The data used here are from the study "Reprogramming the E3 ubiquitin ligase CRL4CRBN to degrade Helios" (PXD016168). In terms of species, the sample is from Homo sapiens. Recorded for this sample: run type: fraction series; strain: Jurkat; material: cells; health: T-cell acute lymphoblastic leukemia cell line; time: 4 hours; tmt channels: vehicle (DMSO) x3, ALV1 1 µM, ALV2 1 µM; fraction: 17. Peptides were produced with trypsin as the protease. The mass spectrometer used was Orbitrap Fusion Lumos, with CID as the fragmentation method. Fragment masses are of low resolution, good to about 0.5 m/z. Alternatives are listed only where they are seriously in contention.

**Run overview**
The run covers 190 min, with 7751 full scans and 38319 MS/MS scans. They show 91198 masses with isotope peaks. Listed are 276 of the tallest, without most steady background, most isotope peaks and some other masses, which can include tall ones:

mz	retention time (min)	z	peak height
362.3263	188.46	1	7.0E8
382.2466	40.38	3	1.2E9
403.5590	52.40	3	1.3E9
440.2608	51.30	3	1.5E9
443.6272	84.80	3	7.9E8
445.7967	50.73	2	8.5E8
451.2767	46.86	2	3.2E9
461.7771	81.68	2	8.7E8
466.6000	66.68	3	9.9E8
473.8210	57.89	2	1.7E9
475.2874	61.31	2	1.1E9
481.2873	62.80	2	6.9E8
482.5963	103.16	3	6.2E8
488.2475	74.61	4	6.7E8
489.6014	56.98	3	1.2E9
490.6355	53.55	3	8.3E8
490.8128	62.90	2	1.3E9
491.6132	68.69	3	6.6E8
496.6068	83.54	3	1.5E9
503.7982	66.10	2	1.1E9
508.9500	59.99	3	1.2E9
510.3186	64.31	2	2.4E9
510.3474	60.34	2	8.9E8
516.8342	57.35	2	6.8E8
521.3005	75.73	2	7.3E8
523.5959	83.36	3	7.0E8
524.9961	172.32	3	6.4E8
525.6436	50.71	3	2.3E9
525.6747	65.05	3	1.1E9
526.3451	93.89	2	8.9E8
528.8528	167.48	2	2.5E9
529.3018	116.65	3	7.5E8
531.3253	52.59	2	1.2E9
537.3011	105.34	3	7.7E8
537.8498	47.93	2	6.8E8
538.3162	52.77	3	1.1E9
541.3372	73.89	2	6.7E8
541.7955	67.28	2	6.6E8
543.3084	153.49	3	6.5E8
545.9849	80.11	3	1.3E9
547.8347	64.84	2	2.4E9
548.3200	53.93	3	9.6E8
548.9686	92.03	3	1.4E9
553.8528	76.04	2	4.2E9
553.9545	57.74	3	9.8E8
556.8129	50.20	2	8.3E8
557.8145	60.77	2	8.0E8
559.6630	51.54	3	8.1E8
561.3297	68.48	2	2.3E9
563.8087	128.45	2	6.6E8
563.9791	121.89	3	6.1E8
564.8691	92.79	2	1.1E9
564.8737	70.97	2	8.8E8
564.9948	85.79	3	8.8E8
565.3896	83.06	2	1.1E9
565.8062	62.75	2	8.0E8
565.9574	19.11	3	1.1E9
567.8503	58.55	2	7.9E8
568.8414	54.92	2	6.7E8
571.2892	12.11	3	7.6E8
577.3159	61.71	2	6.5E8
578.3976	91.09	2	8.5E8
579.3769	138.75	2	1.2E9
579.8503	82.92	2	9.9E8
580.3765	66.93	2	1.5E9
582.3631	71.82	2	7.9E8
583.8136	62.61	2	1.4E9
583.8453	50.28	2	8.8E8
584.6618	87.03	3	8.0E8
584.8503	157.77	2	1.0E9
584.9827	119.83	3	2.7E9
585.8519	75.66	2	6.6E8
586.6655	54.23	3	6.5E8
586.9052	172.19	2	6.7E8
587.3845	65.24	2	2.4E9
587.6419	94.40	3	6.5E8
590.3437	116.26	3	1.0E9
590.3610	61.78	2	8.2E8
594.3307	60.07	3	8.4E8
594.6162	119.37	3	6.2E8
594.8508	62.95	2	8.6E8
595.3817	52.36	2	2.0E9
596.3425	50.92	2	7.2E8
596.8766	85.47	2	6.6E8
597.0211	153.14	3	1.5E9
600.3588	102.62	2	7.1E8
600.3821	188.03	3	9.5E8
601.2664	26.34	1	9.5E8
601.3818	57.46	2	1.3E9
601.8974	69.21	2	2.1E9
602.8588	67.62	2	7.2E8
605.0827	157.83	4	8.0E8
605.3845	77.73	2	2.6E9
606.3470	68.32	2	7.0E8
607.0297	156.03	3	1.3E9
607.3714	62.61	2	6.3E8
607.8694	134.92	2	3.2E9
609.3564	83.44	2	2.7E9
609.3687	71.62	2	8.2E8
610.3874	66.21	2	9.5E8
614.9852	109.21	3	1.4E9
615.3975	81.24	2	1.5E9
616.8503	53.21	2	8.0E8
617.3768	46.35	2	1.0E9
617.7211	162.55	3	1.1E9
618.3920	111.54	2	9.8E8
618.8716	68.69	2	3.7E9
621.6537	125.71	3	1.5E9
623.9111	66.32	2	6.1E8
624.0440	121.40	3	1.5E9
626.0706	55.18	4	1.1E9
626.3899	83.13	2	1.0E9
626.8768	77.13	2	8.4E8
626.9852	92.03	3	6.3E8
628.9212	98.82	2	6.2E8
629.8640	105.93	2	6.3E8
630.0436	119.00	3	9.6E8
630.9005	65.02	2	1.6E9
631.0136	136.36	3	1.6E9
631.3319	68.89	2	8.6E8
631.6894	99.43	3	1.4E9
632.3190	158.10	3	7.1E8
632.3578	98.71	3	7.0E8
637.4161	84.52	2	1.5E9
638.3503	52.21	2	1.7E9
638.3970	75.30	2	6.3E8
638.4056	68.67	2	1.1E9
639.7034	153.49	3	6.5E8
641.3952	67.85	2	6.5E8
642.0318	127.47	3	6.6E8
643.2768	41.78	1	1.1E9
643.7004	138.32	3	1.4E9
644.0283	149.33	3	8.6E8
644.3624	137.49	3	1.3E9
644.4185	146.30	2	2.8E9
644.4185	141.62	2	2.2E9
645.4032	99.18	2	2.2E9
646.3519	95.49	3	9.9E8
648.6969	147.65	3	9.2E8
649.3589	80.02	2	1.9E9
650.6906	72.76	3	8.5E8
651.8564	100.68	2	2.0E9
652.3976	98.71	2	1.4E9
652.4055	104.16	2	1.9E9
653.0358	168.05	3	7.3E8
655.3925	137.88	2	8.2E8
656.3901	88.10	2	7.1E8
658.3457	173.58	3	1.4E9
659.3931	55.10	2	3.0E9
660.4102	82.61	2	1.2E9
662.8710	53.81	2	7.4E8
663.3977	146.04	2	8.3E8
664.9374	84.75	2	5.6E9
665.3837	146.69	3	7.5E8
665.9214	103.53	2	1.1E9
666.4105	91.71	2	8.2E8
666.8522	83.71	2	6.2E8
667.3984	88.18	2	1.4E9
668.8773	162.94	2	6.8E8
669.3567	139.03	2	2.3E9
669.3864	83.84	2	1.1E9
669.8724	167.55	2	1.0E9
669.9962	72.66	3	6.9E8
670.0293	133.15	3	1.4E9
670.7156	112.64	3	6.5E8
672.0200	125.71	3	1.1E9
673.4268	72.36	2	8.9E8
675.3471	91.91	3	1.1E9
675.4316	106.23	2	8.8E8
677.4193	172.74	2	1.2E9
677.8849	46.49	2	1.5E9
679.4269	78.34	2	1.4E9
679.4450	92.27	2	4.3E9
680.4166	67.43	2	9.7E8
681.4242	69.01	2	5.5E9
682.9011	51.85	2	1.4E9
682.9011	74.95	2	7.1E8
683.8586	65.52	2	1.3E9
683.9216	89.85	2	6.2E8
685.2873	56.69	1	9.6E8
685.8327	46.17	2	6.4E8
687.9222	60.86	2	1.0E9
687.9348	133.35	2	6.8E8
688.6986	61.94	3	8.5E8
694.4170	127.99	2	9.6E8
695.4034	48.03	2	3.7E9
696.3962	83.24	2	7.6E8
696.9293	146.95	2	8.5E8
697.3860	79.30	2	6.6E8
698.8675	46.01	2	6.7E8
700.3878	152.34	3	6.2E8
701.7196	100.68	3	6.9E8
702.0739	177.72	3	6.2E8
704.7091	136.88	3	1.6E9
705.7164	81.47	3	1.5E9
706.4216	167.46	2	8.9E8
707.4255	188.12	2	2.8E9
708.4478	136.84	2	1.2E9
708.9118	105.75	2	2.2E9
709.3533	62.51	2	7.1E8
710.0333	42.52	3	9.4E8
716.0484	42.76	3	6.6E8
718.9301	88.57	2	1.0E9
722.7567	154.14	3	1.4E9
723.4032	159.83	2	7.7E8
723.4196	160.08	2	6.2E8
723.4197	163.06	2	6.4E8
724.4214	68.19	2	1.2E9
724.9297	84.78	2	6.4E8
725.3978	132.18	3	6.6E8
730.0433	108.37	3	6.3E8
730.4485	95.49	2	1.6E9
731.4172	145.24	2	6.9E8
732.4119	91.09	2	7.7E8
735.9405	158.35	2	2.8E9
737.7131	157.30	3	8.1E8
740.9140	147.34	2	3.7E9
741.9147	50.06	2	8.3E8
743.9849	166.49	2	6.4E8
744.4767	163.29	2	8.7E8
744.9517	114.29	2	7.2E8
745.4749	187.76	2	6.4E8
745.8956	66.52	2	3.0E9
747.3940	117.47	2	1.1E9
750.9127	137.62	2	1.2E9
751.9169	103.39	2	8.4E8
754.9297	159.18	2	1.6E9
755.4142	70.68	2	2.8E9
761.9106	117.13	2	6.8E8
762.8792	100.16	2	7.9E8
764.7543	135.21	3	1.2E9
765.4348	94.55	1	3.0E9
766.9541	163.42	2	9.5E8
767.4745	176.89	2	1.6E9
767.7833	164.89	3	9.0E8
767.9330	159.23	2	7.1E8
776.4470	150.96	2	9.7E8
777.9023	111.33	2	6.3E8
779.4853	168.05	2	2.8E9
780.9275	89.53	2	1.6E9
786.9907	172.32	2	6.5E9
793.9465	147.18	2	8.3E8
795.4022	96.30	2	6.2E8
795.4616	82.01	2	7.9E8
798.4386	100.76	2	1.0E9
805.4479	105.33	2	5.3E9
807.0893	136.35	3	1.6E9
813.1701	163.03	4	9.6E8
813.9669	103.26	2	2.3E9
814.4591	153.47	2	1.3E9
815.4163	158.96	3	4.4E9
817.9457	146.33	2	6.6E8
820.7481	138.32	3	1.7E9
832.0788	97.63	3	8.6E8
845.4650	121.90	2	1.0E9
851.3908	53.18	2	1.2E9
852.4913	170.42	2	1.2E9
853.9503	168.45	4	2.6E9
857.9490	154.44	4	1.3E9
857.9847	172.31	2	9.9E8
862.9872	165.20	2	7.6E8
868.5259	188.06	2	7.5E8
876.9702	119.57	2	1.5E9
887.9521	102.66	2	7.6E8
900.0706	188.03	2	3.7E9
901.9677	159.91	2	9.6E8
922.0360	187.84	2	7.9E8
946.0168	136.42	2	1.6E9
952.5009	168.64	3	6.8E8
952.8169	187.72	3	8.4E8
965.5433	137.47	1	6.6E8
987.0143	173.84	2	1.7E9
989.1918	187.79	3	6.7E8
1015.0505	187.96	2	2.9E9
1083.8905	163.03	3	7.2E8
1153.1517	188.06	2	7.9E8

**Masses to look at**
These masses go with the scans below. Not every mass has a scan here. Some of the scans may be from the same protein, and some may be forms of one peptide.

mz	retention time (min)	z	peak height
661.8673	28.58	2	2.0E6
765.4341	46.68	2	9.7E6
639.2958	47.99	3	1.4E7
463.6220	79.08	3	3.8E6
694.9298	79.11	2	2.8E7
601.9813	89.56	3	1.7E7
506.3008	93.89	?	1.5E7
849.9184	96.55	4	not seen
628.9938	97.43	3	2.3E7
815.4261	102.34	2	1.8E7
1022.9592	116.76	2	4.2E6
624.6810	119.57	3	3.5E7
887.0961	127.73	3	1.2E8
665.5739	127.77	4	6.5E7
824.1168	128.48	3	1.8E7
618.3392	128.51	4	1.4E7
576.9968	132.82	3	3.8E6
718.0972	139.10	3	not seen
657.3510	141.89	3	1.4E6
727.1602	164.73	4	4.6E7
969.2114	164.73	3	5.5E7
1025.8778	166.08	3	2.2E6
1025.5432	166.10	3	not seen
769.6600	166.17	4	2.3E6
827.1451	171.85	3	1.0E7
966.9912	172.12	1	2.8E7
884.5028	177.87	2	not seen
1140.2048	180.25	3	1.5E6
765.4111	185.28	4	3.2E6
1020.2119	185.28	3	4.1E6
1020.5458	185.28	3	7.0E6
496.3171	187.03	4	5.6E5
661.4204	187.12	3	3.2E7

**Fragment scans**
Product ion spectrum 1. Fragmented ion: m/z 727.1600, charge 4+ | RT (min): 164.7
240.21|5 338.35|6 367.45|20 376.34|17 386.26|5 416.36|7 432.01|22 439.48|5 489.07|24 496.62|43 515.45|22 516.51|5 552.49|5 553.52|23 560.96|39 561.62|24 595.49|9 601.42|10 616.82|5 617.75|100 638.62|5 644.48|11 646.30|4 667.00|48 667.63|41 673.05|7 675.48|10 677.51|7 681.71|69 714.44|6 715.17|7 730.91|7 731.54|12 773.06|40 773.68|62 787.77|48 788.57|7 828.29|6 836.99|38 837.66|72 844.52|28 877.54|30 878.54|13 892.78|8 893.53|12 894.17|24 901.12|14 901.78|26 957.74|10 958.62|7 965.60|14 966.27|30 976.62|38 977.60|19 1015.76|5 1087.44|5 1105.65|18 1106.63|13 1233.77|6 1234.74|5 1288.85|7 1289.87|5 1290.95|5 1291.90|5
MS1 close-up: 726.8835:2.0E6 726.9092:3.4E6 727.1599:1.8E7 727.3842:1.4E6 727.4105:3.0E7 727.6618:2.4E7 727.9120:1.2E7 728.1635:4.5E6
Candidates, best first:
1) (+229.16)-SVVC(+57.02)SDVEQQVIVIEEEK(+229.16)K(+229.16) (confidence 99%)
Protein: Probable ATP-dependent RNA helicase DDX46 (DDX46, Q7L014)
Fragment ions:
367.45 → y(2)++
376.34 → y(1)
416.36 → b(2)
432.01 → y(3)++
489.07 → b(7)++
496.62 → y(4)++
515.45 → b(3)
516.51 → b(3) isotope
553.52 → b(8)++
560.96 → y(5)++
601.42 → y(11)+++
617.75 → b(9)++ or y(6)++
644.48 → y(12)+++
667.00 → y(7)++
675.48 → b(4)
681.71 → b(10)++
730.91 → b(11)++
773.06 → y(9)++
787.77 → b(12)++
836.99 → b(13)++ or y(10)++
877.54 → b(6)
878.54 → b(6) isotope
893.53 → b(14)++
901.12 → y(11)++
965.60 → y(12)++
976.62 → b(7)
977.60 → b(7) isotope
1105.65 → b(8)
1106.63 → b(8) isotope

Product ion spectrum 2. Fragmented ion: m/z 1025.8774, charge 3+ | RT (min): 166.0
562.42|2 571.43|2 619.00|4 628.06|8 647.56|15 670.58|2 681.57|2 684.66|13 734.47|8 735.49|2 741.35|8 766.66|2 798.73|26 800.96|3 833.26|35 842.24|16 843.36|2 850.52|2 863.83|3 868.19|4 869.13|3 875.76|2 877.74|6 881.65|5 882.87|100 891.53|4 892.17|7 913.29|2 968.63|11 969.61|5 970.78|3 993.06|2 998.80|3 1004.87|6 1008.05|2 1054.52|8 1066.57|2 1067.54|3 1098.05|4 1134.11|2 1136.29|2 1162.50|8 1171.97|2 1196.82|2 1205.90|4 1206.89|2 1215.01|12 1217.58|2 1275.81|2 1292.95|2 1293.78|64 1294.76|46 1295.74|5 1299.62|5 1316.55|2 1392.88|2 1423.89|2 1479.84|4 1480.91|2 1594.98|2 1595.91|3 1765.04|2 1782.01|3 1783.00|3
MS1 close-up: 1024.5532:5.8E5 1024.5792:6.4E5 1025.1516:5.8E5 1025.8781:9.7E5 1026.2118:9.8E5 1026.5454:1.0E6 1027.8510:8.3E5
Candidates, best first:
1) (+229.16)-AM(+15.99)IPGDHSSIIIDSVPEVSFSPSSK(+229.16) selected as M+1 (confidence 98%)
Protein: Zinc fingers and homeoboxes protein 3 (ZHX3, Q9H4I2)
Fragment ions:
628.06 → b(10)++
647.56 → y(4)
684.66 → b(11)++
734.47 → y(5)
735.49 → y(5) isotope
798.73 → b(13)++
833.26 → b(14)-H2O++
842.24 → b(14)++
881.65 → y(6)
882.87 → b(15)-H2O++
891.53 → b(15)++
968.63 → y(7)
969.61 → y(7) isotope
1004.87 → b(17)++
1054.52 → b(8) or y(18)++
1067.54 → y(8)
1215.01 → b(21)++
1275.81 → y(10)-H2O
1293.78 → y(10)
1294.76 → y(10) isotope
1392.88 → y(11)
1479.84 → y(12)
1480.91 → b(12)
1594.98 → y(13)
1595.91 → b(13)
1782.01 → b(15)
1783.00 → b(15) isotope

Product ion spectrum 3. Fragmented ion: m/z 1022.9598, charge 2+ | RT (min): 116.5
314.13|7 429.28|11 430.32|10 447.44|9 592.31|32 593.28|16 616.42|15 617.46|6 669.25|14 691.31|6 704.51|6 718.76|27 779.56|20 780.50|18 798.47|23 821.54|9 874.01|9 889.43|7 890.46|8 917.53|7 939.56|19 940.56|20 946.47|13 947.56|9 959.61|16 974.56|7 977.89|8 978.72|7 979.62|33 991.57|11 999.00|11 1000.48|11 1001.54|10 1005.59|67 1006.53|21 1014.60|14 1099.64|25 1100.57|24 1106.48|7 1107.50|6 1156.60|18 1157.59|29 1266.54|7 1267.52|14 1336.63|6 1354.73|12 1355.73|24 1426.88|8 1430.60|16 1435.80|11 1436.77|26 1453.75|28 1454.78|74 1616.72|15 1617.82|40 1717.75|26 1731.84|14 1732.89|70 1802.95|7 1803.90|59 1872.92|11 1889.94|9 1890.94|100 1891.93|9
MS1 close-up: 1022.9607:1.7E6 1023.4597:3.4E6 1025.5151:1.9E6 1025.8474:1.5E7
Candidates, best first:
1) (+229.16)-VTWYC(+57.02)C(+57.02)GPTVYDASH (confidence 99%)
Protein: Cysteine--tRNA ligase, cytoplasmic (CARS1, P49589)
Fragment ions:
314.13 → y(3)
429.28 → y(4)
430.32 → b(2)
592.31 → y(5)
593.28 → y(5) isotope
616.42 → b(3)
617.46 → b(3) isotope
691.31 → y(6)
779.56 → b(4)
889.43 → y(8)
939.56 → b(5)
946.47 → y(9)
947.56 → y(9) isotope
1099.64 → b(6)
1106.48 → y(10)
1156.60 → b(7)
1266.54 → y(11)
1336.63 → b(9)-H2O
1354.73 → b(9)
1435.80 → b(10)-H2O
1453.75 → b(10)
1616.72 → b(11)
1731.84 → b(12)
1802.95 → b(13)
1889.94 → b(14)

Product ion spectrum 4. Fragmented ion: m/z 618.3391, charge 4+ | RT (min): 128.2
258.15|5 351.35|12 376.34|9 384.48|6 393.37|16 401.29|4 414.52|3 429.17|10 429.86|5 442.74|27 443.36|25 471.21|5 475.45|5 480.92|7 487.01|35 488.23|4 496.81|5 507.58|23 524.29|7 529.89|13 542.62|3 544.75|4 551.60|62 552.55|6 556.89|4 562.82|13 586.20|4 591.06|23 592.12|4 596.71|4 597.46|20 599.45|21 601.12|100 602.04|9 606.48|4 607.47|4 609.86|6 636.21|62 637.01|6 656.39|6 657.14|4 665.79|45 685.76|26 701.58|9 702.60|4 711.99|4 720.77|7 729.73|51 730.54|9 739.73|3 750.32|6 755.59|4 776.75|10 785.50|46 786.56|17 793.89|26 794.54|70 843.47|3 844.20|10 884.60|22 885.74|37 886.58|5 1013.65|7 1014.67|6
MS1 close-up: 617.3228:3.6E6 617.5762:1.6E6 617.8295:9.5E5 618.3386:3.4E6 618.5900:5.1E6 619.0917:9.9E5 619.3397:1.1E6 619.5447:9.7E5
Candidates, best first:
1) (+229.16)-LAGQWVEQEVEDRPEVK(+229.16) (confidence 99%)
Protein: Box C/D snoRNA protein 1 (ZNHIT6, Q9NWK9)
Fragment ions:
351.35 → y(4)++
376.34 → y(1)
393.37 → b(5)++
414.52 → b(2)
443.36 → a(3)
475.45 → y(2)
487.01 → y(10)+++ or y(6)++
507.58 → b(7)++
529.89 → y(11)+++
551.60 → y(7)++
599.45 → b(4)
601.12 → y(8)++
636.21 → b(9)++
665.79 → y(9)++
685.76 → b(10)++
701.58 → y(4)
702.60 → y(4) isotope
729.73 → y(10)++
785.50 → b(5)
786.56 → b(5) isotope
793.89 → y(11)++
843.47 → y(12)++
884.60 → b(6)
885.74 → b(13)++
1013.65 → b(7)

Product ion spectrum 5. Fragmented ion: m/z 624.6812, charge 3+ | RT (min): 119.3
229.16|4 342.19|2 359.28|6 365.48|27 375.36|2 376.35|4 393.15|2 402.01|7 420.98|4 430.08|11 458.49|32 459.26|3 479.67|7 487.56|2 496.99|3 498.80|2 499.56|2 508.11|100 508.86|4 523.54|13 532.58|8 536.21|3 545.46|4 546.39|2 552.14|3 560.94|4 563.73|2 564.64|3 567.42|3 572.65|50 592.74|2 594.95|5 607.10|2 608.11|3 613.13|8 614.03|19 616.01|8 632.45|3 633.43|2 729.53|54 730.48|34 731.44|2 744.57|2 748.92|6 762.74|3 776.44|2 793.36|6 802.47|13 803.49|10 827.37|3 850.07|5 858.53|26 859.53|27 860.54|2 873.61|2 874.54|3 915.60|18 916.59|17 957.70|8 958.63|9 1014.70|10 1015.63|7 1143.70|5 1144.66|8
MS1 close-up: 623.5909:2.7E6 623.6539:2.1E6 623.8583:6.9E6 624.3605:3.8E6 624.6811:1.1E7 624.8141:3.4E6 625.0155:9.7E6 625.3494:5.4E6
Candidates, best first:
1) (+229.16)-ISENELVEPSSVALR (confidence 99%)
Protein: E3 ubiquitin-protein ligase RNF6 (RNF6, Q9Y252)
Fragment ions:
359.28 → y(3)
365.48 → y(7)++
430.08 → y(8)++
458.49 → y(4)
508.11 → b(7)++
545.46 → y(5)
546.39 → y(5) isotope
572.65 → b(8)++
632.45 → y(6)
729.53 → y(7)
802.47 → b(5)
858.53 → y(8)
915.60 → b(6)
957.70 → y(9)
1014.70 → b(7)
1015.63 → b(7) isotope
1143.70 → b(8)

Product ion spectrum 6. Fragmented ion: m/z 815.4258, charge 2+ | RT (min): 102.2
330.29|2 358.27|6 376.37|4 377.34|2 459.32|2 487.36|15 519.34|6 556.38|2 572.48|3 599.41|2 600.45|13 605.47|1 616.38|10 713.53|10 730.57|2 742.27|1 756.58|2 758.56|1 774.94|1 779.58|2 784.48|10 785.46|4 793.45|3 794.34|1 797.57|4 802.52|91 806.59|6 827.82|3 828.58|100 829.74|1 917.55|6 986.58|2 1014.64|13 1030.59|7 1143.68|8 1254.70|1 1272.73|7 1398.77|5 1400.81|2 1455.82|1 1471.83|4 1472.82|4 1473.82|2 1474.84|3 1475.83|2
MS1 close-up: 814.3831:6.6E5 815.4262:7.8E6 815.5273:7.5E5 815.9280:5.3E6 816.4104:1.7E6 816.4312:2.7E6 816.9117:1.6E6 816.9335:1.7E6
Candidates, best first:
1) (+229.16)-QEIIDWPGTEGR (confidence 99%)
Protein: Box C/D snoRNA protein 1 (ZNHIT6, Q9NWK9)
Fragment ions:
330.29 → a(1)
358.27 → b(1)
459.32 → a(2)
487.36 → b(2)
519.34 → y(5)
572.48 → a(3)
599.41 → y(6)-NH3
600.45 → b(3)
616.38 → y(6)
713.53 → b(4)
784.48 → y(7)-H2O
802.52 → y(7)
806.59 → precursor-H2O++
828.58 → b(5)
829.74 → b(5) isotope
917.55 → y(8)
986.58 → a(6)
1014.64 → b(6)
1030.59 → y(9)
1143.68 → y(10)
1254.70 → y(11)-H2O
1272.73 → y(11)
1398.77 → b(10)
1455.82 → b(11)

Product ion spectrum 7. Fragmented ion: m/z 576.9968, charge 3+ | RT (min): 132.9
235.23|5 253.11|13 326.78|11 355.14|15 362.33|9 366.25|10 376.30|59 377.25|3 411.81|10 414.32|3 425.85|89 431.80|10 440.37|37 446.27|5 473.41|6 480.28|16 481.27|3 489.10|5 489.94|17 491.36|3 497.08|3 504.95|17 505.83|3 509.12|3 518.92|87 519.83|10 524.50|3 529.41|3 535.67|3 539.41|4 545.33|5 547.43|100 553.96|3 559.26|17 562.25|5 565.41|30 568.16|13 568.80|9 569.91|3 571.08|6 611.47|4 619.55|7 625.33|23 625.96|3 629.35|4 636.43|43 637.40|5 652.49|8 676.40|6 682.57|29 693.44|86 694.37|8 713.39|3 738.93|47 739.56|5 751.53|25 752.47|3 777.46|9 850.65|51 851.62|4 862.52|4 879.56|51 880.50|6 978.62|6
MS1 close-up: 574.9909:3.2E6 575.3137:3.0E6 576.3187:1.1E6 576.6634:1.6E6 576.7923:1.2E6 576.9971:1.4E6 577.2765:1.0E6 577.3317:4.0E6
Candidates, best first:
1) (+229.16)-HTIAVVWGGVNIPH (confidence 99%)
Protein: Filamin-B (FLNB, O75369)
Fragment ions:
253.11 → y(2)
326.78 → b(4)++
366.25 → y(3)
376.30 → b(5)++
425.85 → b(6)++
440.37 → a(2) or y(8)++
480.28 → y(4)
481.27 → y(4) isotope
489.94 → y(9)++
518.92 → b(7)++
539.41 → y(10)++
547.43 → b(8)++
625.33 → b(10)++
636.43 → y(6)
637.40 → y(6) isotope
652.49 → b(4)
676.40 → y(7)-NH3
682.57 → b(11)++
693.44 → y(7)
694.37 → y(7) isotope
738.93 → b(12)++
751.53 → b(5)
752.47 → b(5) isotope
850.65 → b(6)
851.62 → b(6) isotope
862.52 → y(8)-NH3
879.56 → y(8)
880.50 → y(8) isotope
978.62 → y(9)

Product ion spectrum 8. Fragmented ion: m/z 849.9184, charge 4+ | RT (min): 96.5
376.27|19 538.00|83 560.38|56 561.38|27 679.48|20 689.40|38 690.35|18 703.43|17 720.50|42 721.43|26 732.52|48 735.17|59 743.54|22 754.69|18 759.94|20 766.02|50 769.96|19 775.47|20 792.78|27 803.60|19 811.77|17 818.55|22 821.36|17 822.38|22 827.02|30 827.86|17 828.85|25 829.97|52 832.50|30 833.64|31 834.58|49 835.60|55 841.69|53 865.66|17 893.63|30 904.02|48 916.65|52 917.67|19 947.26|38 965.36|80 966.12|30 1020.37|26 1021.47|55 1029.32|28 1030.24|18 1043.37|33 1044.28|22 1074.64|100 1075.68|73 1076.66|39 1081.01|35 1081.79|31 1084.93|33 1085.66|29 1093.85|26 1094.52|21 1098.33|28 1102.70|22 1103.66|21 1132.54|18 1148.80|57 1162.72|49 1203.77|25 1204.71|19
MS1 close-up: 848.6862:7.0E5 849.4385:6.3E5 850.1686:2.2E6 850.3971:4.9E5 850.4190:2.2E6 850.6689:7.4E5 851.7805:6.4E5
Candidates, best first:
1) (+229.16)-SWADNLWTHQNSSSLQTHPEGAC(+57.02)PSK(+229.16) (confidence 99%)
Protein: Inositol-trisphosphate 3-kinase C (ITPKC, Q96DU7)
Fragment ions:
376.27 → y(1)
538.00 → y(8)++
560.38 → y(3)
561.38 → y(3) isotope
689.40 → b(4)
690.35 → b(4) isotope
703.43 → y(4)-NH3
720.50 → y(4)
735.17 → b(10)++
766.02 → y(19)+++
775.47 → a(5) or b(18)+++
803.60 → b(5)
835.60 → b(12)++
865.66 → y(21)+++
916.65 → b(6)
917.67 → b(6) isotope
965.36 → y(16)++
1029.32 → y(17)++
1043.37 → b(16)++
1074.64 → y(8)
1075.68 → y(8) isotope
1093.85 → b(17)++
1102.70 → b(7)
1203.77 → b(8)
1204.71 → b(8) isotope

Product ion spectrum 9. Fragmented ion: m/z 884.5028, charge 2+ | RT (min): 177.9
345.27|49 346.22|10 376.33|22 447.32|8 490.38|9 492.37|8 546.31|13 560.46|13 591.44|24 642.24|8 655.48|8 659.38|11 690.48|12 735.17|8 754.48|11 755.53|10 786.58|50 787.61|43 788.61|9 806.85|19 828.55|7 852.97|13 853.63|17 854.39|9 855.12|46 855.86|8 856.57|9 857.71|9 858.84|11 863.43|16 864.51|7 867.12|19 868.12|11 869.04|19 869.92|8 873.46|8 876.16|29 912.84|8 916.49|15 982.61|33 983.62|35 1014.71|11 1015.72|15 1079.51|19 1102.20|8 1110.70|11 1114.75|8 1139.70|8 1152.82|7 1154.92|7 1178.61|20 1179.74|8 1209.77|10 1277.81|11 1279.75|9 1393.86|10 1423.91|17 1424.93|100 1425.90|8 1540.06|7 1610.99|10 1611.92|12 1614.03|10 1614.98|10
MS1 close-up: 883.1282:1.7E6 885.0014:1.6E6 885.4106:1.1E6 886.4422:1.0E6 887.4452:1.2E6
Candidates, best first:
1) (+229.16)-N(+0.98)FYVEVPELAK(+229.16) (confidence 99%)
Protein: Probable ATP-dependent RNA helicase DDX46 (DDX46, Q7L014)
Fragment ions:
345.27 → b(1)
376.33 → y(1)
447.32 → y(2)
492.37 → b(2)
560.46 → y(3)
655.48 → b(3)
754.48 → b(4)
786.58 → y(5)
982.61 → b(6)
1014.71 → y(7)
1079.51 → b(7)
1423.91 → y(10)

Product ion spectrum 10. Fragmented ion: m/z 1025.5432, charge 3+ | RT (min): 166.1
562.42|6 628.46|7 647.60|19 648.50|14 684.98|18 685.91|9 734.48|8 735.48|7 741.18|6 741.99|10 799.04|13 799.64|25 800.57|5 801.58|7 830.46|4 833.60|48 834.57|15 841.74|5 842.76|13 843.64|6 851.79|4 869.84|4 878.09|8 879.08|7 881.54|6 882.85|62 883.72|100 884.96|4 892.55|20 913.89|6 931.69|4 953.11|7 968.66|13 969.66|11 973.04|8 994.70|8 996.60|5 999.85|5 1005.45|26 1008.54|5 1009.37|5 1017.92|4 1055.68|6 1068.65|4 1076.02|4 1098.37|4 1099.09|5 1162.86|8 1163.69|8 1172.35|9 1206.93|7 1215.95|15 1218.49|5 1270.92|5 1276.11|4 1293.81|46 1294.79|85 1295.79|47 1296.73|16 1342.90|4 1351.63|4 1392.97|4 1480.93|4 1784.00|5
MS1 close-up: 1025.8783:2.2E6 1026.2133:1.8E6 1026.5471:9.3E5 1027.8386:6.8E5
Candidates, best first:
1) (+229.16)-AM(+15.99)IPGDHSSIIIDSVPEVSFSPSSK(+229.16) (confidence 90%)
Protein: Zinc fingers and homeoboxes protein 3 (ZHX3, Q9H4I2)
Fragment ions:
647.60 → y(4) or y(10)++
734.48 → y(5)
830.46 → b(6)
881.54 → y(6)
882.85 → b(15)-H2O++
968.66 → y(7)
1293.81 → y(10)
1392.97 → y(11)
1480.93 → b(12)

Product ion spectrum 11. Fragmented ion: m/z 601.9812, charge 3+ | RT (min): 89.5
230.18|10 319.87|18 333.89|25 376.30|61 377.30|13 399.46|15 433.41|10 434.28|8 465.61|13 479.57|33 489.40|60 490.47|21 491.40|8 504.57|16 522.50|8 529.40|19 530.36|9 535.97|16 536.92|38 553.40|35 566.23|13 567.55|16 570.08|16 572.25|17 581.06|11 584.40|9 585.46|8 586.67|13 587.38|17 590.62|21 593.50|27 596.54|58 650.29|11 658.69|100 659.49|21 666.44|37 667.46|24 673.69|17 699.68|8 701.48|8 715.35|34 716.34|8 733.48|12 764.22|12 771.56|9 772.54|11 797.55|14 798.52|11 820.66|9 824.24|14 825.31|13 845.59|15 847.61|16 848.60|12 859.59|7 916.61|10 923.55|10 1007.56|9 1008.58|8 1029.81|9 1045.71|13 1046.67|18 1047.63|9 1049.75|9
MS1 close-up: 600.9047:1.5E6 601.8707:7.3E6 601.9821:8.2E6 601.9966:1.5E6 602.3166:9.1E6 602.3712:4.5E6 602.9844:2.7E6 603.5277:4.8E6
Candidates, best first:
1) (+229.16)-WIHMC(+57.02)NEDIK(+229.16) (confidence 99%)
Protein: Conserved oligomeric Golgi complex subunit 1 (COG1, Q8WTW3)
Fragment ions:
333.89 → b(3)++
376.30 → y(1)
377.30 → y(1) isotope
399.46 → b(4)++
479.57 → b(5)++
489.40 → y(2)
490.47 → y(2) isotope
504.57 → y(6)++
529.40 → b(2)
570.08 → y(7)++
587.38 → y(3)-NH3
658.69 → b(8)++
666.44 → b(3)
733.48 → y(4)
797.55 → b(4)
847.61 → y(5)
1007.56 → y(6)

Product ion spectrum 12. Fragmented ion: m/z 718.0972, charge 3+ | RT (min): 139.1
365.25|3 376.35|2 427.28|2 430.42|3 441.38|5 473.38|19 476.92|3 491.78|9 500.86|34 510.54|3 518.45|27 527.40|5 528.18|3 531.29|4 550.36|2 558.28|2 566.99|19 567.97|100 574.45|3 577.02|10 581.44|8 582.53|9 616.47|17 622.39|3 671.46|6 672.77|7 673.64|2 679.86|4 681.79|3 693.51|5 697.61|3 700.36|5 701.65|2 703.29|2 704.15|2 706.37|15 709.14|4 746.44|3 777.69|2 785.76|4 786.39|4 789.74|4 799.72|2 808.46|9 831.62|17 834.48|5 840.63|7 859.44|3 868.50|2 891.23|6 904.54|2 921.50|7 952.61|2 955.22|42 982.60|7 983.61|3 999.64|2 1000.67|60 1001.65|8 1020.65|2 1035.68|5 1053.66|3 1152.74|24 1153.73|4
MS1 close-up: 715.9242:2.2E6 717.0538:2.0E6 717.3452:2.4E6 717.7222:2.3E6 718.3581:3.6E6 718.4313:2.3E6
Candidates, best first:
1) (+229.16)-ISLQPIATVPNGGTTPK(+229.16) (confidence 99%)
Protein: E3 ubiquitin-protein ligase MSL2 (MSL2, Q9HCI7)
Fragment ions:
376.35 → y(1)
430.42 → b(2)
473.38 → y(2)
491.78 → y(8)-H2O++
500.86 → y(8)++
518.45 → b(8)-H2O++
550.36 → y(9)++
567.97 → b(9)-H2O++
574.45 → y(3)
577.02 → b(9)++
616.47 → b(10)-H2O++
671.46 → b(4)
831.62 → b(15)-H2O++
952.61 → b(7)
1000.67 → y(8)
1001.65 → y(8) isotope
1053.66 → b(8)
1152.74 → b(9)
1153.73 → b(9) isotope

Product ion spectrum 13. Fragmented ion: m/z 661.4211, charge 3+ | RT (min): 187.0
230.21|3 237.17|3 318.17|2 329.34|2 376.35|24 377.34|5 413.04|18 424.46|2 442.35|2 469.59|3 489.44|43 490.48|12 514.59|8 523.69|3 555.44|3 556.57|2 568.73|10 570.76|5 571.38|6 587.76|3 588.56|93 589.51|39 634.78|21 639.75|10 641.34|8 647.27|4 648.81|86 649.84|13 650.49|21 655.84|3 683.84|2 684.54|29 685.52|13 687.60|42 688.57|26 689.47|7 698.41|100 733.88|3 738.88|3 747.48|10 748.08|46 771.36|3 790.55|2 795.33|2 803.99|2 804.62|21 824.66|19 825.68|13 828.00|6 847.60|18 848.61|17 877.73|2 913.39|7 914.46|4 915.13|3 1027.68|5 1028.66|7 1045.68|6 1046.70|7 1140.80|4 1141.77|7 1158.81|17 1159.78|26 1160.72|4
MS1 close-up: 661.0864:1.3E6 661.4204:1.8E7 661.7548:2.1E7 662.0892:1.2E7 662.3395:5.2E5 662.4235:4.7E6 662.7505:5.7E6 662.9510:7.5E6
Candidates, best first:
1) (+229.16)-VIIEYPTLHVVLK(+229.16) (confidence 99%)
Protein: Box C/D snoRNA protein 1 (ZNHIT6, Q9NWK9)
Fragment ions:
329.34 → b(1)
376.35 → y(1)
377.34 → y(1) isotope
413.04 → y(5)++
424.46 → b(2)-H2O
442.35 → b(2)
469.59 → y(6)++
489.44 → y(2)
490.48 → y(2) isotope
514.59 → b(7)-H2O++ or y(11)+++
555.44 → b(3)
568.73 → y(8)++
588.56 → y(3)
589.51 → y(3) isotope
639.75 → b(9)-H2O++
648.81 → b(9)++
684.54 → b(4)
685.52 → b(4) isotope
687.60 → y(4)
698.41 → b(10)++
747.48 → b(11)++
803.99 → b(12)++
824.66 → y(5)
825.68 → y(5) isotope
847.60 → b(5)
1027.68 → b(7)-H2O
1045.68 → b(7)
1140.80 → b(8)-H2O
1158.81 → b(8)

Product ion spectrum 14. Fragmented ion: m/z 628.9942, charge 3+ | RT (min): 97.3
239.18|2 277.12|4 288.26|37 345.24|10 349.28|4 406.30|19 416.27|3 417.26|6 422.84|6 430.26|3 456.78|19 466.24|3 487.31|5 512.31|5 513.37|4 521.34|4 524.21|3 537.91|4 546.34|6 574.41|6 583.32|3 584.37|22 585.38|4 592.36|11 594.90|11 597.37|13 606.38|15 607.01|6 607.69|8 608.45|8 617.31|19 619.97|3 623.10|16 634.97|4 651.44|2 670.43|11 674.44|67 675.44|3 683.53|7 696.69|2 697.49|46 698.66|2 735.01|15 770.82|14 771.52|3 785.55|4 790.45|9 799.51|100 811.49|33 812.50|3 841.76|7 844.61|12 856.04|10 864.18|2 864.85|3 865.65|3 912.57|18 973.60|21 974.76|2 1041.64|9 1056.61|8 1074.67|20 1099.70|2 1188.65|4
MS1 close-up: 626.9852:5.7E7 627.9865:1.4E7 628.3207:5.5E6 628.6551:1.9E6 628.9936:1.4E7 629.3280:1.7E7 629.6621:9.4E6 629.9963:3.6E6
Candidates, best first:
1) (+229.16)-DPAALFETHGAEEIR (confidence 99%)
Protein: Conserved oligomeric Golgi complex subunit 1 (COG1, Q8WTW3)
Fragment ions:
288.26 → y(2)
345.24 → b(1)
406.30 → y(7)++
417.26 → y(3)
456.78 → y(8)++
487.31 → b(7)++
521.34 → y(9)++
537.91 → b(8)++
546.34 → y(4)
584.37 → b(4)
585.38 → b(4) isotope
594.90 → y(10)++
597.37 → b(9)-H2O++
606.38 → b(9)++
617.31 → y(5)
623.10 → precursor-H2O+++
634.97 → b(10)++
651.44 → y(11)++
670.43 → b(11)++
674.44 → y(6)
675.44 → y(6) isotope
697.49 → b(5)
698.66 → b(5) isotope
735.01 → b(12)++
770.82 → y(14)++
790.45 → b(13)-H2O++
799.51 → b(13)++
811.49 → y(7)
812.50 → y(7) isotope
844.61 → b(6)
856.04 → b(14)++
912.57 → y(8)
973.60 → b(7)
974.76 → b(7) isotope
1041.64 → y(9)
1056.61 → b(8)-H2O
1074.67 → b(8)
1188.65 → y(10)

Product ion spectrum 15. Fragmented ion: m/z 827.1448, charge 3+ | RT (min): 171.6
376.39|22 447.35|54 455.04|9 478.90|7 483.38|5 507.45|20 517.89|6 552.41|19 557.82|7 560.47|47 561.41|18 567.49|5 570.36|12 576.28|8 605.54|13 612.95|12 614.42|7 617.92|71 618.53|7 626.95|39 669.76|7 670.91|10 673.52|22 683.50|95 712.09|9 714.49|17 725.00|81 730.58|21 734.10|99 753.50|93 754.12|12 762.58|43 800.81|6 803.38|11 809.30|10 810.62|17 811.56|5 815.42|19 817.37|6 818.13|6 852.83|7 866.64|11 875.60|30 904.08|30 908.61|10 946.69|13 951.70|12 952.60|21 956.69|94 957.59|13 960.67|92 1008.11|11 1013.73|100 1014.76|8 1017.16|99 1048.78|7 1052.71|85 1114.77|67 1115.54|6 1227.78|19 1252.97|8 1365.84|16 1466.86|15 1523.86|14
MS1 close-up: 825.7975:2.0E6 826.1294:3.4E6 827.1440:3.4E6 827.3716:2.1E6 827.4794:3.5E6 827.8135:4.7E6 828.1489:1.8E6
Candidates, best first:
1) (+229.16)-VEHEALGSSLLTGPEGLLAK(+229.16) (confidence 99%)
Protein: KAT8 regulatory NSL complex subunit 2 (KANSL2, Q9H9L4)
Fragment ions:
376.39 → y(1)
447.35 → y(2)
455.04 → b(6)++
478.90 → y(7)++
483.38 → b(7)++
507.45 → y(8)++
557.82 → y(9)++
560.47 → y(3)
561.41 → y(3) isotope
567.49 → a(3)
570.36 → b(9)++
605.54 → y(10)-H2O++
614.42 → y(10)++
617.92 → b(10)-H2O++
626.95 → b(10)++
670.91 → y(11)++
673.52 → y(4)
683.50 → b(11)++
714.49 → y(12)++
725.00 → b(12)-H2O++
730.58 → y(5)
734.10 → b(12)++
753.50 → b(13)-H2O++
762.58 → b(13)++
866.64 → b(15)-H2O++
875.60 → b(15)++
904.08 → b(16)++
908.61 → b(6)
951.70 → b(17)-H2O++
956.69 → y(7)
957.59 → y(7) isotope
960.67 → b(17)++
1008.11 → b(18)-H2O++
1013.73 → y(8)
1014.76 → y(8) isotope
1017.16 → b(18)++
1052.71 → b(19)++ or b(8)
1114.77 → y(9)
1227.78 → y(10)
1365.84 → b(11)
1466.86 → b(12)
1523.86 → b(13)

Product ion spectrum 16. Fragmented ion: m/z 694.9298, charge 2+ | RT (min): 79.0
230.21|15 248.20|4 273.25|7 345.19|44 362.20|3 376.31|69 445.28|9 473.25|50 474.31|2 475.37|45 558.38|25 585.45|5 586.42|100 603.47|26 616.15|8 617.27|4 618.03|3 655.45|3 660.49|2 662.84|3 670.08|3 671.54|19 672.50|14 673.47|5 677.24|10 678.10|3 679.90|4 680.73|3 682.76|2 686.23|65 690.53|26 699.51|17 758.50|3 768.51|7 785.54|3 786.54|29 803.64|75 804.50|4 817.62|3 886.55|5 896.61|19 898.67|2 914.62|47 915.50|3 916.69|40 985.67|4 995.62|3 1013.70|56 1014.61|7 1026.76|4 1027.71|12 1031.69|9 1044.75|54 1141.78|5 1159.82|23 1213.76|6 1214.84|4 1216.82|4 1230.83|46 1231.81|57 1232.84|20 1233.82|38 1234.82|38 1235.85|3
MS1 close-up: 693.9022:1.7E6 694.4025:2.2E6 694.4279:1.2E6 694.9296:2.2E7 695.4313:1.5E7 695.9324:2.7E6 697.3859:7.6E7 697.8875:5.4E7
Candidates, best first:
1) (+229.16)-DQLLSQVK(+229.16) (confidence 99%)
Protein: Golgin subfamily B member 1 (GOLGB1, Q14789)
Fragment ions:
345.19 → b(1)
376.31 → y(1)
445.28 → a(2)
473.25 → b(2)
474.31 → b(2) isotope
475.37 → y(2)
558.38 → a(3)
585.45 → y(3)-H2O
586.42 → b(3)
603.47 → y(3)
671.54 → a(4)
686.23 → precursor-H2O++
690.53 → y(4)
699.51 → b(4)
758.50 → a(5)
768.51 → b(5)-H2O
785.54 → y(5)-H2O
786.54 → b(5)
803.64 → y(5)
804.50 → y(5) isotope
896.61 → b(6)-H2O
898.67 → y(6)-H2O
914.62 → b(6)
915.50 → b(6) isotope
916.69 → y(6)
985.67 → a(7)
995.62 → b(7)-H2O
1013.70 → b(7)
1014.61 → b(7) isotope
1026.76 → y(7)-H2O
1027.71 → y(7)-NH3
1044.75 → y(7)

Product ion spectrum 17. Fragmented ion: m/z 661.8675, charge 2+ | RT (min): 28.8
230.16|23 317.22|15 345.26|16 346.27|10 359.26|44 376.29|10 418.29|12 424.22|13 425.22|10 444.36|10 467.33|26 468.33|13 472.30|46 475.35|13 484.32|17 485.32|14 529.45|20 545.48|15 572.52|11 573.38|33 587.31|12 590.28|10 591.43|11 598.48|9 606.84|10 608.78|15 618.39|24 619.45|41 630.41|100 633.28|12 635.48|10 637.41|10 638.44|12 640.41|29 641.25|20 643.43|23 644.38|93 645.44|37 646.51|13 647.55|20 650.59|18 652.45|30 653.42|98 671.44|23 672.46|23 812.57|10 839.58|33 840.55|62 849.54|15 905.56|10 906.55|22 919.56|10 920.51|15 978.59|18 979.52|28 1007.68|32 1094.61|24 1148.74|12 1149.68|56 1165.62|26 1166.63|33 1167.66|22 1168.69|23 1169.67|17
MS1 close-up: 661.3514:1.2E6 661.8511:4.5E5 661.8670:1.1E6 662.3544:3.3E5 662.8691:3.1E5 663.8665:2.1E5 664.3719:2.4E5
Candidates, best first:
1) (+229.16)-STGPVPAPPDR (confidence 99%)
Protein: DENN domain-containing protein 1A (DENND1A, Q8TEH3)
Fragment ions:
317.22 → b(1)
376.29 → y(7)++
418.29 → b(2)
467.33 → y(4)-NH3
475.35 → b(3)
484.32 → y(4)
572.52 → b(4)
652.45 → y(6)
671.44 → b(5)
839.58 → b(7)
905.56 → y(9)
1148.74 → b(10)

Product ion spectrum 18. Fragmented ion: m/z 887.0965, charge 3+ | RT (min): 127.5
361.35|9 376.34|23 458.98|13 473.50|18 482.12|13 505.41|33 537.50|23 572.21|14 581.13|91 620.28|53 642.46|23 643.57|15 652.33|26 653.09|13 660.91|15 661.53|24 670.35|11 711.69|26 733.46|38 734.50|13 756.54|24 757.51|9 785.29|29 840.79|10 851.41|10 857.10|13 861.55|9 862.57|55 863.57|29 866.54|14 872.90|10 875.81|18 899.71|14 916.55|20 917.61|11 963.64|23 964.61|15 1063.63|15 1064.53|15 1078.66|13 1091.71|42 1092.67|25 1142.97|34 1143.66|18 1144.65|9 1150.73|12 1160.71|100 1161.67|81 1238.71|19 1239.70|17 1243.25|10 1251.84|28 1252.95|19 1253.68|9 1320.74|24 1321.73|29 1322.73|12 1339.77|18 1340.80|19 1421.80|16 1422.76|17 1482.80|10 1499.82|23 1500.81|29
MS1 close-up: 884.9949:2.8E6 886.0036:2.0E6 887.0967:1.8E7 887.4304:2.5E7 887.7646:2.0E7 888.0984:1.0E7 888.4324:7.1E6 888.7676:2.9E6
Candidates, best first:
1) (+229.16)-MTGTLETQFTC(+57.02)PFC(+57.02)NHEK(+229.16) (confidence 99%)
Protein: Transcription elongation factor 1 homolog (ELOF1, P60002)
Fragment ions:
361.35 → b(1)
376.34 → y(1)
458.98 → y(5)++
505.41 → y(2)
581.13 → y(7)++
620.28 → b(9)++
642.46 → y(3)
660.91 → y(8)++
670.35 → b(10)++
711.69 → y(9)++
733.46 → b(5) or y(16)+++
756.54 → y(4)
757.51 → y(4) isotope
785.29 → y(10)++
862.57 → b(6)
863.57 → b(6) isotope
899.71 → y(12)++
916.55 → y(5)
917.61 → y(5) isotope
963.64 → b(7)
964.61 → b(7) isotope
1063.63 → y(6)
1091.71 → b(8)
1092.67 → b(8) isotope
1142.97 → b(17)++
1143.66 → y(7)-NH3
1144.65 → y(7)-NH3 isotope
1160.71 → y(7)
1161.67 → y(7) isotope
1238.71 → b(9)
1239.70 → b(9) isotope
1320.74 → y(8)
1321.73 → b(10)-H2O
1322.73 → b(10)-H2O isotope
1339.77 → b(10)
1340.80 → b(10) isotope
1421.80 → y(9)
1422.76 → y(9) isotope
1499.82 → b(11)

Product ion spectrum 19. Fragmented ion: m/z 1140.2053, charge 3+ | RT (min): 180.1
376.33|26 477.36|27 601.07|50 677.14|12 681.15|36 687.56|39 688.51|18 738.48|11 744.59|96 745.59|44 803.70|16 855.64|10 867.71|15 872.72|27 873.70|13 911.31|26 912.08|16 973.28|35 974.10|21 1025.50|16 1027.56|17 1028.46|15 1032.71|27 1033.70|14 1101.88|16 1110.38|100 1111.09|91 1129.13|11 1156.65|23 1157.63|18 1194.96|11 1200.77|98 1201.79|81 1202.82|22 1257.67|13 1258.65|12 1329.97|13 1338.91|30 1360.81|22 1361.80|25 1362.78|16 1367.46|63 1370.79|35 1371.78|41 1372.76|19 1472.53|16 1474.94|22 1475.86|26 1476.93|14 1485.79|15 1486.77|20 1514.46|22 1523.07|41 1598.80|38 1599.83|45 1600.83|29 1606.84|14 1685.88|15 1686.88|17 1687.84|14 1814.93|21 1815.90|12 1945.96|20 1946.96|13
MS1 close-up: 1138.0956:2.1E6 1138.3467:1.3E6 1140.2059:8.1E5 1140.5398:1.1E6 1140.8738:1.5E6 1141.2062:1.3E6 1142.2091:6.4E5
Candidates, best first:
1) (+229.16)-C(+57.02)SFSANMETLDLSQMNC(+57.02)PAC(+57.02)QGPLTK(+229.16) (confidence 99%)
Protein: Probable proline--tRNA ligase, mitochondrial (PARS2, Q7L3T8)
Fragment ions:
376.33 → y(1)
477.36 → b(2) or y(2)
601.07 → y(9)++
681.15 → y(10)++
687.56 → y(4)
688.51 → y(4) isotope
744.59 → y(5)
745.59 → y(5) isotope
803.70 → y(12)++
855.64 → y(6)-NH3
867.71 → y(13)++
872.72 → y(6)
873.70 → y(6) isotope
911.31 → y(14)++
973.28 → b(15)++
1027.56 → b(7)
1032.71 → y(7)
1033.70 → y(7) isotope
1110.38 → b(17)++
1156.65 → b(8)
1157.63 → b(8) isotope
1200.77 → y(9)
1201.79 → y(9) isotope
1257.67 → b(9)
1258.65 → b(9) isotope
1360.81 → y(10)
1370.79 → b(10)
1474.94 → y(11)
1485.79 → b(11)
1598.80 → b(12)
1599.83 → b(12) isotope
1685.88 → b(13)
1686.88 → b(13) isotope

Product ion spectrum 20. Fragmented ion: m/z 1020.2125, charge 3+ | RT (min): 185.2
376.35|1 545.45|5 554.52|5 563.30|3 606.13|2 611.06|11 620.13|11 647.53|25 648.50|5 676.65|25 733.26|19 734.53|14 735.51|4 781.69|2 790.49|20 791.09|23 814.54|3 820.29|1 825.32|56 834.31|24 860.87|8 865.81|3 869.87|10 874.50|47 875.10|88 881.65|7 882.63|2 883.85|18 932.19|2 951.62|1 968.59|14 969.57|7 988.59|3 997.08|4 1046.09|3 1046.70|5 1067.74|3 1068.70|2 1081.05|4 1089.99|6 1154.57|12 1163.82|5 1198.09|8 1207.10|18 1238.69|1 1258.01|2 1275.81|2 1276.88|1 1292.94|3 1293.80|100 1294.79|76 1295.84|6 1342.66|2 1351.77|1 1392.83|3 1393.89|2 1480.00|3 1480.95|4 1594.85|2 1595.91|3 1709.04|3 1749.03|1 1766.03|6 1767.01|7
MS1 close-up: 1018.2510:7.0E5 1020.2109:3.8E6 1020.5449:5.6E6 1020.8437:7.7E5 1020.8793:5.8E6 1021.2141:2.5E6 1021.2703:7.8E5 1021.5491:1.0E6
Relative to scan 10, the neutral mass is about 15.99 Da lighter. The peaks in common include scan 10's y(5), y(6), y(7), y(10) and y(11). Shifted by that mass: scan 10's b(6) to 814.54.
Candidates, best first:
1) (+229.16)-AMIPGDHSSIIIDSVPEVSFSPSSK(+229.16) (confidence 99%)
Protein: Zinc fingers and homeoboxes protein 3 (ZHX3, Q9H4I2)
Fragment ions:
376.35 → y(1)
545.45 → b(3)
563.30 → b(9)++
611.06 → b(10)-H2O++
620.13 → b(10)++
647.53 → y(4)
648.50 → y(4) isotope
676.65 → b(11)++
733.26 → b(12)++
734.53 → y(5)
735.51 → y(5) isotope
790.49 → b(13)++
814.54 → b(6)
825.32 → b(14)-H2O++
834.31 → b(14)++
874.50 → b(15)-H2O++
881.65 → y(6)
882.63 → y(6) isotope
883.85 → b(15)++
932.19 → b(16)++
951.62 → b(7)
968.59 → y(7)
969.57 → y(7) isotope
1067.74 → y(8)
1068.70 → y(8) isotope
1154.57 → b(20)-H2O++ or b(20)-NH3++
1198.09 → b(21)-H2O++ or b(21)-NH3++
1207.10 → b(21)++
1238.69 → b(10)
1293.80 → y(10)
1294.79 → y(10) isotope
1351.77 → b(11)
1392.83 → y(11)
1393.89 → y(11) isotope
1480.00 → y(12)
1594.85 → y(13)
1766.03 → b(15)
1767.01 → b(15) isotope

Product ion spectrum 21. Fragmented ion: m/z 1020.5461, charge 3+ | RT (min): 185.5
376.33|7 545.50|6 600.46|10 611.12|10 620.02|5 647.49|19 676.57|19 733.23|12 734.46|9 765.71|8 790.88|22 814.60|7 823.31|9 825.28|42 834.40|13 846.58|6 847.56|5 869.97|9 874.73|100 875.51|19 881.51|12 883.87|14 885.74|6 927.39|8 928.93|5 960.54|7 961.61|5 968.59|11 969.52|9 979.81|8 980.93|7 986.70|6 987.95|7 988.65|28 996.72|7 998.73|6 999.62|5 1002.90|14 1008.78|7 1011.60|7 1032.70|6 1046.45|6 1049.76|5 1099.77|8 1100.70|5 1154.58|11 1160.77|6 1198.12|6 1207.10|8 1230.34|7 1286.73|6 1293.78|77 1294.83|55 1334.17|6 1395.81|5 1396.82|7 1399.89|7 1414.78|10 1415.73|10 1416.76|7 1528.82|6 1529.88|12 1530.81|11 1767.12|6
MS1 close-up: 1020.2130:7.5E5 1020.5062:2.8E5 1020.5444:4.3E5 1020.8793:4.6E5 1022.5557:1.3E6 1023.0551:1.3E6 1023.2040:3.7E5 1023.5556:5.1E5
Candidates, best first:
1) (+229.16)-AMIPGDHSSIIIDSVPEVSFSPSSK(+229.16) selected as M+1 (confidence 99%)
Protein: Zinc fingers and homeoboxes protein 3 (ZHX3, Q9H4I2)
Fragment ions:
376.33 → y(1)
545.50 → b(3)
611.12 → b(10)-H2O++
620.02 → b(10)++
647.49 → y(4)
676.57 → b(11)++
733.23 → b(12)++
734.46 → y(5)
790.88 → b(13)++
814.60 → b(6)
825.28 → b(14)-H2O++
834.40 → b(14)++
874.73 → b(15)-H2O++
881.51 → y(6)
883.87 → b(15)++
968.59 → y(7)
996.72 → b(17)++
1293.78 → y(10)
1294.83 → y(10) isotope

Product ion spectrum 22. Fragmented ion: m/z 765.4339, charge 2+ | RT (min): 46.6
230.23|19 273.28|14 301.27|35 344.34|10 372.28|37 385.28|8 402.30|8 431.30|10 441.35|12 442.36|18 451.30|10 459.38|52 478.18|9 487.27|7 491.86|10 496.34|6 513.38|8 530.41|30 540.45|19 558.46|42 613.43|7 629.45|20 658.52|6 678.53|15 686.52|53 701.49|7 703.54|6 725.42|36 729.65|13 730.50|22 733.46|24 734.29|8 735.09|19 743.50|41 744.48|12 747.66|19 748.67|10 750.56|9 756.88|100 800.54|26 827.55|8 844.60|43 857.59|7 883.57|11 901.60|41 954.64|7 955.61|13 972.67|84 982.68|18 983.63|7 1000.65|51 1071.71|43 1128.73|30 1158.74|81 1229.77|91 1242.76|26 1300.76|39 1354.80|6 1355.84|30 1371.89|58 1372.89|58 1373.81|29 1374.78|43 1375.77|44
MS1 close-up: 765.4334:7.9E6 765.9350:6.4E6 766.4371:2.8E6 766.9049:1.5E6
Candidates, best first:
1) (+229.16)-AASVQNTVQNLR (confidence 99%)
Protein: Sentrin-specific protease 7 (SENP7, Q9BQF6)
Fragment ions:
273.28 → a(1)
301.27 → b(1)
344.34 → a(2)
372.28 → b(2)
385.28 → y(3)-NH3
402.30 → y(3)
431.30 → a(3)
441.35 → b(3)-H2O
442.36 → b(3)-NH3
459.38 → b(3)
513.38 → y(4)-NH3
530.41 → y(4)
540.45 → b(4)-H2O
558.46 → b(4)
629.45 → y(5)
658.52 → a(5)
686.52 → b(5)
730.50 → y(6)
756.88 → precursor-H2O++
800.54 → b(6)
827.55 → y(7)-NH3
844.60 → y(7)
883.57 → b(7)-H2O
901.60 → b(7)
954.64 → y(8)-H2O
955.61 → y(8)-NH3
972.67 → y(8)
982.68 → b(8)-H2O
1000.65 → b(8)
1071.71 → y(9)
1128.73 → b(9)
1158.74 → y(10)
1229.77 → y(11)
1242.76 → b(10)
1355.84 → b(11)

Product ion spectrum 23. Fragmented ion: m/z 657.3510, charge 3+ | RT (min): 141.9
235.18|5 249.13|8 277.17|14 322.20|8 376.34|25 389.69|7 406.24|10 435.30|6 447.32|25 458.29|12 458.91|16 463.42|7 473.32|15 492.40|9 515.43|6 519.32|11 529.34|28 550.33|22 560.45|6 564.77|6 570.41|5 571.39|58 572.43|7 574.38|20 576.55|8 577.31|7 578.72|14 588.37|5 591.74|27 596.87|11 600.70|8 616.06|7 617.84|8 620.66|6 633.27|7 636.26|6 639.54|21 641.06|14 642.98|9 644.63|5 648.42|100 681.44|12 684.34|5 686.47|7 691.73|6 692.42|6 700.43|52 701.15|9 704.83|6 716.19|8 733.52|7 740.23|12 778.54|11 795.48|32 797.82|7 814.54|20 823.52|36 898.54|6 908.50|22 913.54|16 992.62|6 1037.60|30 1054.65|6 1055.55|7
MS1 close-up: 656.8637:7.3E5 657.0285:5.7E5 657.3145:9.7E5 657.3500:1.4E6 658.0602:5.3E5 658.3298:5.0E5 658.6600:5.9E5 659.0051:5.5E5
Candidates, best first:
1) (+229.16)-FDLSMPHVQDPSLVR (confidence 99%)
Protein: Receptor-type tyrosine-protein phosphatase F (PTPRF, P10586)
Fragment ions:
492.40 → b(2)
529.34 → b(7)++
571.39 → y(5)
572.43 → y(5) isotope
574.38 → y(10)++
578.72 → b(8)++
642.98 → b(9)++
686.47 → y(6)
692.42 → b(4)
700.43 → b(10)++
740.23 → y(13)++ or b(11)-H2O++
795.48 → a(5)
814.54 → y(7)
823.52 → b(5)
898.54 → b(14)++
913.54 → y(8)

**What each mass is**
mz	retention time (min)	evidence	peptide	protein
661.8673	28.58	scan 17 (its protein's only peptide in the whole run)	(+229.16)-STGPVPAPPDR	DENND1A (rests on one peptide)
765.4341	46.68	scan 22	(+229.16)-AASVQNTVQNLR	SENP7
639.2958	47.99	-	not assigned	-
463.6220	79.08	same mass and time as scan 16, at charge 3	(+229.16)-DQLLSQVK(+229.16)	GOLGB1
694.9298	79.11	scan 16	(+229.16)-DQLLSQVK(+229.16)	GOLGB1
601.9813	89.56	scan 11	(+229.16)-WIHMC(+57.02)NEDIK(+229.16)	COG1
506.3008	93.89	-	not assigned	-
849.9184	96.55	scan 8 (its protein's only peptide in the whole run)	(+229.16)-SWADNLWTHQNSSSLQTHPEGAC(+57.02)PSK(+229.16)	ITPKC (rests on one peptide)
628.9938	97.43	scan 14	(+229.16)-DPAALFETHGAEEIR	COG1
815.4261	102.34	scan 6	(+229.16)-QEIIDWPGTEGR	ZNHIT6
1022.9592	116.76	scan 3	(+229.16)-VTWYC(+57.02)C(+57.02)GPTVYDASH	CARS1
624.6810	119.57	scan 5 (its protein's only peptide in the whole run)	(+229.16)-ISENELVEPSSVALR	RNF6 (rests on one peptide)
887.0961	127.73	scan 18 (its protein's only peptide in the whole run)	(+229.16)-MTGTLETQFTC(+57.02)PFC(+57.02)NHEK(+229.16)	ELOF1 (rests on one peptide)
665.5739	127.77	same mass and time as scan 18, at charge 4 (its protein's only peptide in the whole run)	(+229.16)-MTGTLETQFTC(+57.02)PFC(+57.02)NHEK(+229.16)	ELOF1 (rests on one peptide)
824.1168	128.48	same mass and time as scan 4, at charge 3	(+229.16)-LAGQWVEQEVEDRPEVK(+229.16)	ZNHIT6
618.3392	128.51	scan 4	(+229.16)-LAGQWVEQEVEDRPEVK(+229.16)	ZNHIT6
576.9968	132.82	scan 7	(+229.16)-HTIAVVWGGVNIPH	FLNB
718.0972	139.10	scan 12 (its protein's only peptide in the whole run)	(+229.16)-ISLQPIATVPNGGTTPK(+229.16)	MSL2 (rests on one peptide)
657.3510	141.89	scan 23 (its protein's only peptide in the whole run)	(+229.16)-FDLSMPHVQDPSLVR	PTPRF (rests on one peptide)
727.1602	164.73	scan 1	(+229.16)-SVVC(+57.02)SDVEQQVIVIEEEK(+229.16)K(+229.16)	DDX46
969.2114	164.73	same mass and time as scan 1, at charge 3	(+229.16)-SVVC(+57.02)SDVEQQVIVIEEEK(+229.16)K(+229.16)	DDX46
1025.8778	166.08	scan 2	(+229.16)-AM(+15.99)IPGDHSSIIIDSVPEVSFSPSSK(+229.16) selected as M+1	ZHX3
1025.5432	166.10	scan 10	(+229.16)-AM(+15.99)IPGDHSSIIIDSVPEVSFSPSSK(+229.16)	ZHX3
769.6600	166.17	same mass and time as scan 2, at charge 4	(+229.16)-AM(+15.99)IPGDHSSIIIDSVPEVSFSPSSK(+229.16) selected as M+1	ZHX3
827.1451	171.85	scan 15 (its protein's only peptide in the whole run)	(+229.16)-VEHEALGSSLLTGPEGLLAK(+229.16)	KANSL2 (rests on one peptide)
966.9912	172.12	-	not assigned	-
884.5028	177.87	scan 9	(+229.16)-N(+0.98)FYVEVPELAK(+229.16)	DDX46
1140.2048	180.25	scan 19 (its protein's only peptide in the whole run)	(+229.16)-C(+57.02)SFSANMETLDLSQMNC(+57.02)PAC(+57.02)QGPLTK(+229.16)	PARS2 (rests on one peptide)
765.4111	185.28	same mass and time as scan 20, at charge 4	(+229.16)-AMIPGDHSSIIIDSVPEVSFSPSSK(+229.16)	ZHX3
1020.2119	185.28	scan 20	(+229.16)-AMIPGDHSSIIIDSVPEVSFSPSSK(+229.16)	ZHX3
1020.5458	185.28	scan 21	(+229.16)-AMIPGDHSSIIIDSVPEVSFSPSSK(+229.16) selected as M+1	ZHX3
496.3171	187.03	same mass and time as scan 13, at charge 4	(+229.16)-VIIEYPTLHVVLK(+229.16)	ZNHIT6
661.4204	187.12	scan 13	(+229.16)-VIIEYPTLHVVLK(+229.16)	ZNHIT6

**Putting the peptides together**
- Scans 1 and 9: 2 peptides of Probable ATP-dependent RNA helicase DDX46 (DDX46, Q7L014). These scans cover residues 334-344 and 587-605 of its 1031 residues.
- Scans 4, 6 and 13: 3 peptides of Box C/D snoRNA protein 1 (ZNHIT6, Q9NWK9). These scans cover residues 80-108 and 434-446 of its 470 residues.
- Scans 11 and 14: 2 peptides of Conserved oligomeric Golgi complex subunit 1 (COG1, Q8WTW3). These scans cover residues 17-31 and 354-363 of its 980 residues.